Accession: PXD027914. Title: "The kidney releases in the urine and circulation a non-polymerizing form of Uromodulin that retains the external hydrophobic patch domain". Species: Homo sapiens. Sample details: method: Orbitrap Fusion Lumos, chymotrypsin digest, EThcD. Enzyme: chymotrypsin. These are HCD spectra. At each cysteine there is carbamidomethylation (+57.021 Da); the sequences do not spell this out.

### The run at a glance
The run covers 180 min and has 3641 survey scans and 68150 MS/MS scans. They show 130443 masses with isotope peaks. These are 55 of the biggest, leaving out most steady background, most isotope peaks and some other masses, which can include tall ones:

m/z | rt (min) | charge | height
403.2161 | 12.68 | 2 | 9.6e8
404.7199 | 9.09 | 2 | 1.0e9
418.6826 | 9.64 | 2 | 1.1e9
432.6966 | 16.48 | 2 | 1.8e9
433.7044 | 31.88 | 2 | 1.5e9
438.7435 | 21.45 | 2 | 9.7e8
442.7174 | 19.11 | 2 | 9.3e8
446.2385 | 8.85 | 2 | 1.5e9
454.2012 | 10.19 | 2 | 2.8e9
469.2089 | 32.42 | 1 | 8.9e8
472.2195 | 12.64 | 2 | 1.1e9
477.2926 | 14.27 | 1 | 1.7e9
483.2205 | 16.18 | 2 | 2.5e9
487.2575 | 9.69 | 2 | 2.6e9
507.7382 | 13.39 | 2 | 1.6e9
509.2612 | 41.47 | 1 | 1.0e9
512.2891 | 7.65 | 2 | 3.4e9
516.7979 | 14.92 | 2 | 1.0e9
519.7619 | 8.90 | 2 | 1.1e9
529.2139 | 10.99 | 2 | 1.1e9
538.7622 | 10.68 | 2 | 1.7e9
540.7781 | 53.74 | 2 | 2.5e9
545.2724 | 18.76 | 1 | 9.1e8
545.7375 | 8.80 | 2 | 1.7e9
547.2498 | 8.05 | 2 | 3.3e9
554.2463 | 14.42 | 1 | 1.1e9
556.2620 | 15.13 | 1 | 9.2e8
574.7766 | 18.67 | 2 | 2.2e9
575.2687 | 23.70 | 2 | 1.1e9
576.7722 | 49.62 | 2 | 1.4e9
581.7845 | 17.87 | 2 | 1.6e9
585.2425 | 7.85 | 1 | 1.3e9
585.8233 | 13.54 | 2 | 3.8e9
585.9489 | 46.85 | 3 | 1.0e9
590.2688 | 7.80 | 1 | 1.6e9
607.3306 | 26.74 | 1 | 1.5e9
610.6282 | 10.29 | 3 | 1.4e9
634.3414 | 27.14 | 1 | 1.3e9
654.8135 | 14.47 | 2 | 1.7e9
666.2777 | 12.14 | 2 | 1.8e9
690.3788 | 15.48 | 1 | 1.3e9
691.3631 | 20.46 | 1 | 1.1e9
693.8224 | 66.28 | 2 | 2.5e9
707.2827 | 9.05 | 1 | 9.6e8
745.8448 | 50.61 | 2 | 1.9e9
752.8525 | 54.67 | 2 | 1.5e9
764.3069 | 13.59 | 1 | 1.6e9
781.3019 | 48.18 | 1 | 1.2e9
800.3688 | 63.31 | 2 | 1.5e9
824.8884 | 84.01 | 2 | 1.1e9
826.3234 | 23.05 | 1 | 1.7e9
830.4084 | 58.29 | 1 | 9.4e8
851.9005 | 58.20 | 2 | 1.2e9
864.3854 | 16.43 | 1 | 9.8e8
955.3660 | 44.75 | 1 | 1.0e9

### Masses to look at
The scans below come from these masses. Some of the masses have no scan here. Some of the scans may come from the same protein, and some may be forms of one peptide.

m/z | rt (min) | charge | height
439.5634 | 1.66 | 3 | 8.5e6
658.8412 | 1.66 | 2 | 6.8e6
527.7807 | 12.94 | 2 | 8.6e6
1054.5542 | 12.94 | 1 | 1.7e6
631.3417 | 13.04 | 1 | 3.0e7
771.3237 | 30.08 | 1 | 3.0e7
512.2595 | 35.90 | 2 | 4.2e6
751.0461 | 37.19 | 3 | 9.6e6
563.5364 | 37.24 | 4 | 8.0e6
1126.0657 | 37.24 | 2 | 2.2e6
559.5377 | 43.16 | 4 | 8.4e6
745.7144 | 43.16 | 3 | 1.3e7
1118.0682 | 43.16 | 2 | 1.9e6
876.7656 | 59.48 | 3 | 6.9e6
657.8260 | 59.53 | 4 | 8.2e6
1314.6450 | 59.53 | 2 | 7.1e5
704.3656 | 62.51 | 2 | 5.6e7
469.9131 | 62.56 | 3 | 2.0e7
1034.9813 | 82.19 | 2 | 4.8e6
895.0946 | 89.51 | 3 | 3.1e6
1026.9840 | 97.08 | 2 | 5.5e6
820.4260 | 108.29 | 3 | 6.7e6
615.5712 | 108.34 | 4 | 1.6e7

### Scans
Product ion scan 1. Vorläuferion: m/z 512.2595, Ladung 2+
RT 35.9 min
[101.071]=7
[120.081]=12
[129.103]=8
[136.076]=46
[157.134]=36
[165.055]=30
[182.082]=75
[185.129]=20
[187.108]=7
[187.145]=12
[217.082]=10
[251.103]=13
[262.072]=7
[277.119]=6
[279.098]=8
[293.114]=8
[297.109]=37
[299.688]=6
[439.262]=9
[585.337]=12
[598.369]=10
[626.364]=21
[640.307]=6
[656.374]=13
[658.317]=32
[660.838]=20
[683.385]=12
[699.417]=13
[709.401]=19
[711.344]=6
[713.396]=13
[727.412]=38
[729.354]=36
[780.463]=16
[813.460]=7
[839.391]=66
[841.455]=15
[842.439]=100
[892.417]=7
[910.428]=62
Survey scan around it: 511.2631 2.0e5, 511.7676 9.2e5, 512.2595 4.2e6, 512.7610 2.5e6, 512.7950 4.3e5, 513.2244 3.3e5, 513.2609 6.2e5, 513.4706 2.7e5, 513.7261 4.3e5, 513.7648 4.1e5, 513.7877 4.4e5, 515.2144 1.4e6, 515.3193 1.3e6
Likeliest peptide: LAGRDLTDY, probability 0.99
Fragment matches: y1+ at 182.082, y2+ at 297.109, y7+ at 839.391, y8+ at 910.428, b2+ at 185.129, b6+ at 626.364, b7+ at 727.412, b8+ at 842.439, y2-H2O+ at 279.098, y8-H2O+ at 892.417, b7-H2O+ at 709.401, a2+ at 157.134, a6+ at 598.369, a7+ at 699.417, int. TD at 217.082, immonium Y at 136.076

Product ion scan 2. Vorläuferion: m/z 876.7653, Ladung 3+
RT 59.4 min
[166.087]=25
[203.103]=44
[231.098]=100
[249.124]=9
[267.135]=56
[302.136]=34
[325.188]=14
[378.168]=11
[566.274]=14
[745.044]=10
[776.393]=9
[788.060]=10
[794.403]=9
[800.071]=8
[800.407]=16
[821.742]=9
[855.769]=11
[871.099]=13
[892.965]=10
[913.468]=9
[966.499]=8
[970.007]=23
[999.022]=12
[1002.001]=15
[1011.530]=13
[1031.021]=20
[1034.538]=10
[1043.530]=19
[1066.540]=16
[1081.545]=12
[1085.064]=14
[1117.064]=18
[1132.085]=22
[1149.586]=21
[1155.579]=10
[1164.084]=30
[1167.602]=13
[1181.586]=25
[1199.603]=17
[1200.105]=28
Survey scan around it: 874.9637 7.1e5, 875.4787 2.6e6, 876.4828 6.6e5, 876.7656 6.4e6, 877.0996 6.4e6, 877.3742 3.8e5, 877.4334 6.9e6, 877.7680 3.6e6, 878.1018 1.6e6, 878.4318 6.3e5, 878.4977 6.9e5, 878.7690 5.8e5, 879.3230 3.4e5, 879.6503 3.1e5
Likeliest peptide: TEAPLNPKANREKM[+15.9949]TQIM[+15.9949]FETF, probability 0.90
Fragment matches: y1+ at 166.087, y2+ at 267.135, y16++ at 1002.001, y19++ at 1164.084, y19+++ at 776.393, y20++ at 1199.603, y20+++ at 800.071, b2+ at 231.098, b3+ at 302.136, b16++ at 913.468, b17++ at 970.007, b18++ at 1043.530, b19++ at 1117.064, b20++ at 1181.586, y2-H2O+ at 249.124, y3-H2O+ at 378.168, y19-CH4SO++ at 1132.085, y19-NH3++ at 1155.579, y20-CH4SO++ at 1167.602, a2+ at 203.103, parent-NH3+++ at 871.099, int. PLN at 325.188, y20+++ isotope at 800.407, y20++ isotope at 1200.105

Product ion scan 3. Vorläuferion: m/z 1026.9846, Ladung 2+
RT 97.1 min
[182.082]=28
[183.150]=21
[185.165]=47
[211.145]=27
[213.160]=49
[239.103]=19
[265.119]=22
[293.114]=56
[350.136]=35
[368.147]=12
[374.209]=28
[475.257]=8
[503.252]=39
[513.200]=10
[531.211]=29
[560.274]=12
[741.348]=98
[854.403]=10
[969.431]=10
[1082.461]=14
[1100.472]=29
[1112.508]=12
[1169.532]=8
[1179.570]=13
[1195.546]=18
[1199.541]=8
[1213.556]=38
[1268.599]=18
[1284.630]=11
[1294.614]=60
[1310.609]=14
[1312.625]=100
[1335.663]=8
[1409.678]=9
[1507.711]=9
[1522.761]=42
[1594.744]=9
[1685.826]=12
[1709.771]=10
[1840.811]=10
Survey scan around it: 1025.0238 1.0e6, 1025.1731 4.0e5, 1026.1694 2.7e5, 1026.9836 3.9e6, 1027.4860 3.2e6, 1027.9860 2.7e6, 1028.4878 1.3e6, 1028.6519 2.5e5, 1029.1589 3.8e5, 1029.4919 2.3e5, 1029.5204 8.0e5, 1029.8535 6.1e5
Likeliest peptide: IVMDSGDGVTHTVPIYEGY, probability 0.99
Fragment matches: y1+ at 182.082, y2+ at 239.103, y3+ at 368.147, y4+ at 531.211, y6+ at 741.348, y10+ at 1179.570, y12+ at 1335.663, y14+ at 1507.711, y15+ at 1594.744, y16+ at 1709.771, y17+ at 1840.811, b2+ at 213.160, b11+ at 1112.508, b12+ at 1213.556, b13+ at 1312.625, b14+ at 1409.678, b15+ at 1522.761, b16+ at 1685.826, y3-H2O+ at 350.136, y4-H2O+ at 513.200, b12-H2O+ at 1195.546, b13-H2O+ at 1294.614, a2+ at 185.165, a13+ at 1284.630, int. PI-CO at 183.150, int. PI at 211.145, int. YE-CO at 265.119, int. YE at 293.114, int. PIY at 374.209, int. PIYE at 503.252, int. PIYEG at 560.274

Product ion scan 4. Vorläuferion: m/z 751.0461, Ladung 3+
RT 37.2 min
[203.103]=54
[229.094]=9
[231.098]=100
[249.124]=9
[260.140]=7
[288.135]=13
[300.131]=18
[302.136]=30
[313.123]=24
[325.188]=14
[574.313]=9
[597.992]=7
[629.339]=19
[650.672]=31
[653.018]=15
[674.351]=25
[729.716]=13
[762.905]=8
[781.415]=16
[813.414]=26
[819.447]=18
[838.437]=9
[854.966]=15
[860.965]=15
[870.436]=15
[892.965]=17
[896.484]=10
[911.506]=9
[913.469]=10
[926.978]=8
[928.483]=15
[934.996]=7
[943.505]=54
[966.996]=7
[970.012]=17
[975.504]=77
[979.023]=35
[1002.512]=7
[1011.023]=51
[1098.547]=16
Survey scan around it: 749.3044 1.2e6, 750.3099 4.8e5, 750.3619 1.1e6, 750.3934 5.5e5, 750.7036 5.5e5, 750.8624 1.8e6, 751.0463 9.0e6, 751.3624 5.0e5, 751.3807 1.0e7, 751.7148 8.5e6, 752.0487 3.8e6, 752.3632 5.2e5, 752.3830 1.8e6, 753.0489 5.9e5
Compared with scan 2, this peptide measures about 377.16 Da lighter. The peaks in common include scan 2's b2+, b3+, b16++ and b17++. Moved by the same mass, divided by the ion's charge: that scan's y16++ to 813.414 (y13++ here), y19++ to 975.504 (y16++ here), y19+++ to 650.672 (y16+++ here), y20++ to 1011.023 (y17++ here), y20+++ to 674.351 (y17+++ here).
Likeliest peptide: TEAPLNPKANREKM[+15.9949]TQIM[+15.9949]F, probability 0.90
Fragment matches: y2+ at 313.123, y13++ at 813.414, y14++ at 870.436, y15++ at 926.978, y16++ at 975.504, y16+++ at 650.672, y17++ at 1011.023, y17+++ at 674.351, b2+ at 231.098, b3+ at 302.136, b16++ at 913.469, b17++ at 970.012, y2-CH4SO+ at 249.124, y13-CH4SO++ at 781.415, y14-CH4SO++ at 838.437, y16-CH4SO++ at 943.505, y16-NH3++ at 966.996, y17-CH4SO++ at 979.023, y17-NH3++ at 1002.512, a2+ at 203.103, parent-CH4SO+++ at 729.716, int. PLN at 325.188

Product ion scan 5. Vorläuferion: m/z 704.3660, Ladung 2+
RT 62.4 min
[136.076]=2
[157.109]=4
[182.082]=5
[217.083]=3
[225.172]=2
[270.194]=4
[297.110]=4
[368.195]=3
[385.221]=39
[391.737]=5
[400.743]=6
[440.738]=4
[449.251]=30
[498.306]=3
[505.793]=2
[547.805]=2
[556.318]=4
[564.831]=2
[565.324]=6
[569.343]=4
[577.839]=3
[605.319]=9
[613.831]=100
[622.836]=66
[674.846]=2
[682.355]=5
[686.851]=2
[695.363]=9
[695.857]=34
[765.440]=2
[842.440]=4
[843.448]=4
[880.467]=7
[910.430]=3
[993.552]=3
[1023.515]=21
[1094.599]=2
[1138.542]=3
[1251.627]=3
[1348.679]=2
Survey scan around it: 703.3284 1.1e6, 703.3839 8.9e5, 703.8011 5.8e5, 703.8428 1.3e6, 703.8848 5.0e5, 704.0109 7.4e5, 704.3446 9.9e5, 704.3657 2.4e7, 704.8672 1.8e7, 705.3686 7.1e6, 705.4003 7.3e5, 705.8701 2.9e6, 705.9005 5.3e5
Against scan 1, the neutral mass is about 384.21 Da heavier. Recurring here: that scan's y1+, y2+ and y8+. Moved by the same mass: scan 1's b2+ to 569.343 (b5+ here).
Likeliest peptide: RLDLAGRDLTDY, probability 0.99
Fragment matches: y1+ at 182.082, y2+ at 297.110, y8+ at 910.430, y9+ at 1023.515, y10+ at 1138.542, y11+ at 1251.627, b2+ at 270.194, b3+ at 385.221, b4+ at 498.306, b5+ at 569.343, b7++ at 391.737, b8++ at 449.251, b9++ at 505.793, b10++ at 556.318, b11++ at 613.831, b3-NH3+ at 368.195, b7-NH3+ at 765.440, b8-NH3+ at 880.467, b8-NH3++ at 440.738, b9-NH3+ at 993.552, b10-NH3+ at 1094.599, b10-NH3++ at 547.805, b11-NH3++ at 605.319, parent-H2O++ at 695.363, parent-NH3++ at 695.857, int. TD at 217.083, immonium Y at 136.076

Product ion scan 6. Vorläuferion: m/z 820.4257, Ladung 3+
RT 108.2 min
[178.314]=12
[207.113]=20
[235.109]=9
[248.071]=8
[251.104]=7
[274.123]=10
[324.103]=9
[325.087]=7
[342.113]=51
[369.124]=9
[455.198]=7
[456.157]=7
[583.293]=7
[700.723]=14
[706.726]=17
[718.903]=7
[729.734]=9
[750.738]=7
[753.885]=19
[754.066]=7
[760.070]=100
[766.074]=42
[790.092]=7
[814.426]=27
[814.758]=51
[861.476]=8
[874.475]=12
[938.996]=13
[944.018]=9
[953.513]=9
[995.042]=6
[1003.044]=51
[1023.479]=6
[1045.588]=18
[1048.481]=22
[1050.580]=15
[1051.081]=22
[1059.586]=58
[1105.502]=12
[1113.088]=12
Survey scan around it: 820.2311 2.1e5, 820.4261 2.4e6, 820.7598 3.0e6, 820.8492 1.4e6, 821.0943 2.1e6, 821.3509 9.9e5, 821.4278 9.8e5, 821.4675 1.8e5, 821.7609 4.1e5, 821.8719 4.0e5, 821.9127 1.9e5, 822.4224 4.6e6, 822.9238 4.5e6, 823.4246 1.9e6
Likeliest peptide: SFTTTAEREIVRDIKEKLCY, probability 0.90
Fragment matches: y2+ at 342.113, y3+ at 455.198, y4+ at 583.293, y7+ at 953.513, y11++ at 718.903, y13++ at 861.476, y18++ at 1113.088, b2+ at 235.109, b9+ at 1023.479, b13++ at 753.885, b15++ at 874.475, b16++ at 938.996, b17++ at 1003.044, b18++ at 1059.586, y2-H2O+ at 324.103, b18-H2O++ at 1050.580, b18-NH3++ at 1051.081, a2+ at 207.113, parent-H2O+++ at 814.426, parent-NH3+++ at 814.758, int. LC at 274.123

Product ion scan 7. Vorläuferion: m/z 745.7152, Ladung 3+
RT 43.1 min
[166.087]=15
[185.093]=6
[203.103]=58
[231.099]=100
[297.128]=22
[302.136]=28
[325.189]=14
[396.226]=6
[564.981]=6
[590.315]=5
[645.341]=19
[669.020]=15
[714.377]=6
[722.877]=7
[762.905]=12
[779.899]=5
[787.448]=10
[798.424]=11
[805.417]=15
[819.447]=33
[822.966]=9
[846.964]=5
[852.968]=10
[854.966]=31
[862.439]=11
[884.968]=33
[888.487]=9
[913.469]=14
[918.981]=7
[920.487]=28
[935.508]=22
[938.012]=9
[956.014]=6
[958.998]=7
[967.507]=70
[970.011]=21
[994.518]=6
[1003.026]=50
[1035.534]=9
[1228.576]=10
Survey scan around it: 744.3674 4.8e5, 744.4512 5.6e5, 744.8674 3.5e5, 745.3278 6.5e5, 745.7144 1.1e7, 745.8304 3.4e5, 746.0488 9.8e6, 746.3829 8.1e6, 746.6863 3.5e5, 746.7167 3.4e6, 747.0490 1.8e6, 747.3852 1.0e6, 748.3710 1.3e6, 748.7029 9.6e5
Compared with scan 4, the neutral mass is about 15.99 Da lighter. Shared peaks include that scan's b2+, b3+, b16++ and b17++. Moved by the same mass, divided by the ion's charge: that scan's y2+ to 297.128, y13++ to 805.417, y14++ to 862.439, y15++ to 918.981, y16++ to 967.507.
Likeliest peptide: TEAPLNPKANREKM[+15.9949]TQIMF, probability 0.90
Fragment matches: y1+ at 166.087, y2+ at 297.128, y13++ at 805.417, y14++ at 862.439, y15++ at 918.981, y16++ at 967.507, y16+++ at 645.341, y17++ at 1003.026, y17+++ at 669.020, b2+ at 231.099, b3+ at 302.136, b16++ at 913.469, b17++ at 970.011, b18++ at 1035.534, y16-CH4SO++ at 935.508, y16-NH3++ at 958.998, y17-NH3++ at 994.518, a2+ at 203.103, int. PLN at 325.189, int. APLN at 396.226

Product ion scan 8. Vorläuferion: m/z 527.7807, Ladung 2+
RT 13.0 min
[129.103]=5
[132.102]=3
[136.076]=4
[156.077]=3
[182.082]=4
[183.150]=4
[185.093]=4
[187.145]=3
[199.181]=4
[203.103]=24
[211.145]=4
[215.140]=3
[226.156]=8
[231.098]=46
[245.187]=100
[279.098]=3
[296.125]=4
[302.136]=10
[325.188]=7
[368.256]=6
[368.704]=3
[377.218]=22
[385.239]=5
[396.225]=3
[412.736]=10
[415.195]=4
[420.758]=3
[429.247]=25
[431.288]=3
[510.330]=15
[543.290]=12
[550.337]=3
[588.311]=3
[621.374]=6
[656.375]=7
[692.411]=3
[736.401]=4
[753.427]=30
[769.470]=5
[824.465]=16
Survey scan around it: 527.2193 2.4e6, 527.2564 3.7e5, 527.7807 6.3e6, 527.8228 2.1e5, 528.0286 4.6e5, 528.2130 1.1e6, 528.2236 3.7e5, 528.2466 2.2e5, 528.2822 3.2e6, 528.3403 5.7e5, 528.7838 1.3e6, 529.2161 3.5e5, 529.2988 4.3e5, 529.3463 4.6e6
Relative to scan 7, this peptide measures about 1180.58 Da lighter. The peaks in common include scan 7's b2+ and b3+. Shifted by that mass, divided by the ion's charge: that scan's y16++ to 377.218 (y7++ here), y17++ to 412.736 (y8++ here).
Likeliest peptide: TEAPLNPKAN, probability 0.99
Fragment matches: y4+ at 429.247, y5+ at 543.290, y6+ at 656.375, y7+ at 753.427, y7++ at 377.218, y8+ at 824.465, y8++ at 412.736, b2+ at 231.098, b3+ at 302.136, y7-NH3+ at 736.401, y7-NH3++ at 368.704, a2+ at 203.103, int. PL-CO at 183.150, int. PL at 211.145, int. PK at 226.156, int. PLN at 325.188, int. APLN at 396.225, int. PLNPK at 550.337, int. PLNPKA at 621.374

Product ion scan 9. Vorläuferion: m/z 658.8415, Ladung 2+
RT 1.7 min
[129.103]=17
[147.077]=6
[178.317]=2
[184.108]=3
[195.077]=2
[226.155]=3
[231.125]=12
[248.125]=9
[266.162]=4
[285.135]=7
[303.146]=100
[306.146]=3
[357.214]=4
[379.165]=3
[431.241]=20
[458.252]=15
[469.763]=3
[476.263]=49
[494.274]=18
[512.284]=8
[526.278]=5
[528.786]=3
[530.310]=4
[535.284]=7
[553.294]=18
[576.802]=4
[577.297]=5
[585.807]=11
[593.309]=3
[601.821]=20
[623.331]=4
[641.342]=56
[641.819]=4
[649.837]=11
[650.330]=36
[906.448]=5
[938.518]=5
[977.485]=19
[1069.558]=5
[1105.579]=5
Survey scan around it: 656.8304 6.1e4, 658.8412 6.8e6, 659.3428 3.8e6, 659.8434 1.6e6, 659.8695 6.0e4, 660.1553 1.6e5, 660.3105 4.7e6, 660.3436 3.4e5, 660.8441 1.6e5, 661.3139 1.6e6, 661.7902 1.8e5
Likeliest peptide: NPKANREKMTQ, probability 0.99
Fragment matches: y1+ at 147.077, y2+ at 248.125, y3+ at 379.165, y7+ at 906.448, y8+ at 977.485, y9+ at 1105.579, y9++ at 553.294, y10++ at 601.821, b8+ at 938.518, b8++ at 469.763, b9+ at 1069.558, b9++ at 535.284, b10++ at 585.807, y10-NH3++ at 593.309, b2-NH3+ at 195.077, b9-H2O++ at 526.278, b10-H2O++ at 576.802, b10-NH3++ at 577.297, a2+ at 184.108, parent-H2O++ at 649.837, parent-NH3++ at 650.330

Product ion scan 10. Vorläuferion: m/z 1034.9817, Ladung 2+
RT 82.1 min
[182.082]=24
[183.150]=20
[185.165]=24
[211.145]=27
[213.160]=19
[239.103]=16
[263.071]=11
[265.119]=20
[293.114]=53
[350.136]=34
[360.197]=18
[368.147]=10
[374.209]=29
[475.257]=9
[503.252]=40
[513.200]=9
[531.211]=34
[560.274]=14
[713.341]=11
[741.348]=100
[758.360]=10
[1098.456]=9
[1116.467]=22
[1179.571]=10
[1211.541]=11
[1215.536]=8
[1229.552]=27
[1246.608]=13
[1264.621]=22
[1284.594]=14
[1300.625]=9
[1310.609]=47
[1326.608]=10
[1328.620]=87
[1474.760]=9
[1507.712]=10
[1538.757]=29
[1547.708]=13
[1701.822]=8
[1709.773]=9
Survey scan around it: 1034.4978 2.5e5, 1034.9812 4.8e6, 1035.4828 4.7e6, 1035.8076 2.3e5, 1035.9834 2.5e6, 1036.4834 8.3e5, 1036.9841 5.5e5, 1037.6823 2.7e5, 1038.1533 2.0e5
Compared with scan 3, this peptide measures about 15.99 Da heavier. Recurring here: that scan's y1+, y2+, y3+, y4+, y6+, y10+, y14+ and y16+. Shifted by that mass: that scan's b12+ to 1229.552, b13+ to 1328.620, b15+ to 1538.757, b16+ to 1701.822.
Likeliest peptide: IVM[+15.9949]DSGDGVTHTVPIYEGY, probability 0.99
Fragment matches: y1+ at 182.082, y2+ at 239.103, y3+ at 368.147, y4+ at 531.211, y6+ at 741.348, y10+ at 1179.571, y14+ at 1507.712, y16+ at 1709.773, b2+ at 213.160, b3+ at 360.197, b12+ at 1229.552, b13+ at 1328.620, b14++ at 713.341, b15+ at 1538.757, b16+ at 1701.822, y3-H2O+ at 350.136, y4-H2O+ at 513.200, b12-H2O+ at 1211.541, b13-CH4SO+ at 1264.621, b13-H2O+ at 1310.609, b15-CH4SO+ at 1474.760, a2+ at 185.165, a13+ at 1300.625, int. PI-CO at 183.150, int. PI at 211.145, int. M[+15.9949]D at 263.071, int. YE-CO at 265.119, int. YE at 293.114, int. PIY at 374.209, int. PIYE at 503.252, int. PIYEG at 560.274

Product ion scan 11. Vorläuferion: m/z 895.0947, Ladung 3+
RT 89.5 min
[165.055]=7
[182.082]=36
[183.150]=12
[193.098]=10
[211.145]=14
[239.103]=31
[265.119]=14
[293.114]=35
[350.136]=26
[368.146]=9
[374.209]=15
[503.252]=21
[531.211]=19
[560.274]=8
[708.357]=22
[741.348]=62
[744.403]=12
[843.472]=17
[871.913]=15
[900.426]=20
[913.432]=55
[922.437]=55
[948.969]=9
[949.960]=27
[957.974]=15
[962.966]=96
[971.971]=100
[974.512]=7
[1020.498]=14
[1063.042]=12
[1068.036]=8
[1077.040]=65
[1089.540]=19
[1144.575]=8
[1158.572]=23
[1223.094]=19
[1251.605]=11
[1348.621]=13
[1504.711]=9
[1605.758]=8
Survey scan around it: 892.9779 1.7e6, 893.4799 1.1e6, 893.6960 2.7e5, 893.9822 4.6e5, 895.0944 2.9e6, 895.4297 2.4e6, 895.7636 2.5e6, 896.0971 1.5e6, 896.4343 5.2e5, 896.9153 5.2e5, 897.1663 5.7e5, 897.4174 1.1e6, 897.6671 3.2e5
Relative to scan 3, this peptide measures about 630.31 Da heavier. The peaks in common include scan 3's y1+, y2+, y3+, y4+ and y6+. Shifted by that mass: that scan's b2+ to 843.472 (b9+ here).
Likeliest peptide: ASGRTTGIVMDSGDGVTHTVPIYEGY, probability 0.99
Fragment matches: y1+ at 182.082, y2+ at 239.103, y3+ at 368.146, y4+ at 531.211, y6+ at 741.348, b8+ at 744.403, b9+ at 843.472, b10+ at 974.512, b11+ at 1089.540, b14+ at 1348.621, b16+ at 1504.711, b17+ at 1605.758, b18++ at 871.913, b19++ at 922.437, b20++ at 971.971, b21++ at 1020.498, b22++ at 1077.040, b23++ at 1158.572, b24++ at 1223.094, b25++ at 1251.605, y3-H2O+ at 350.136, b19-H2O++ at 913.432, b20-H2O++ at 962.966, b22-H2O++ at 1068.036, int. PI-CO at 183.150, int. PI at 211.145, int. YE-CO at 265.119, int. YE at 293.114, int. PIY at 374.209, int. PIYE at 503.252, int. PIYEG at 560.274

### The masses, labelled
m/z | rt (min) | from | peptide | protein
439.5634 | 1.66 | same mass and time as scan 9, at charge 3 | NPKANREKMTQ | ACTG1 (or a close relative)
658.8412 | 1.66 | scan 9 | NPKANREKMTQ | ACTG1 (or a close relative)
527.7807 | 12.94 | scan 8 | TEAPLNPKAN | ACTG1 (or a close relative)
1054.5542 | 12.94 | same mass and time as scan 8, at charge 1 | TEAPLNPKAN | ACTG1 (or a close relative)
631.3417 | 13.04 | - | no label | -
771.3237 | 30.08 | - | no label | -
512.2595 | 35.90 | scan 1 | LAGRDLTDY | ACTG1 (or a close relative)
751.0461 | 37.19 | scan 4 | TEAPLNPKANREKM[+15.9949]TQIM[+15.9949]F | ACTG1 (or a close relative)
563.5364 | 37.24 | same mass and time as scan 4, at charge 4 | TEAPLNPKANREKM[+15.9949]TQIM[+15.9949]F | ACTG1 (or a close relative)
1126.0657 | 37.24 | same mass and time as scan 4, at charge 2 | TEAPLNPKANREKM[+15.9949]TQIM[+15.9949]F | ACTG1 (or a close relative)
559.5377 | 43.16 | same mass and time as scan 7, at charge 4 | TEAPLNPKANREKM[+15.9949]TQIMF | ACTG1 (or a close relative)
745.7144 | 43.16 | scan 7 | TEAPLNPKANREKM[+15.9949]TQIMF | ACTG1 (or a close relative)
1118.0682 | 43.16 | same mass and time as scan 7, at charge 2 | TEAPLNPKANREKM[+15.9949]TQIMF | ACTG1 (or a close relative)
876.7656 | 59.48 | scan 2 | TEAPLNPKANREKM[+15.9949]TQIM[+15.9949]FETF | ACTG1 (or a close relative)
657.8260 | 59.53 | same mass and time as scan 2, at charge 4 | TEAPLNPKANREKM[+15.9949]TQIM[+15.9949]FETF | ACTG1 (or a close relative)
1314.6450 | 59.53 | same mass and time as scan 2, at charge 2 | TEAPLNPKANREKM[+15.9949]TQIM[+15.9949]FETF | ACTG1 (or a close relative)
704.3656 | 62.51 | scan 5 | RLDLAGRDLTDY | ACTG1 (or a close relative)
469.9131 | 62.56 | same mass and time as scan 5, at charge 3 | RLDLAGRDLTDY | ACTG1 (or a close relative)
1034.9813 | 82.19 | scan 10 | IVM[+15.9949]DSGDGVTHTVPIYEGY | ACTG1 (or a close relative)
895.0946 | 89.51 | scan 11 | ASGRTTGIVMDSGDGVTHTVPIYEGY | ACTG1 (or a close relative)
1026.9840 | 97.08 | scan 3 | IVMDSGDGVTHTVPIYEGY | ACTG1 (or a close relative)
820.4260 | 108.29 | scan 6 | SFTTTAEREIVRDIKEKLCY | ACTG1 (or a close relative)
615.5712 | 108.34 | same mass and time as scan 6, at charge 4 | SFTTTAEREIVRDIKEKLCY | ACTG1 (or a close relative)

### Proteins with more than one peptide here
- Scans 1, 2, 3, 4, 5, 6, 7, 8, 9, 10 and 11: 9 peptides of Actin, cytoplasmic 2 (ACTG1, P63261). These scans cover residues 106-127, 144-169, 177-188 and 199-218 of its 375 residues. Each could also come from a close relative.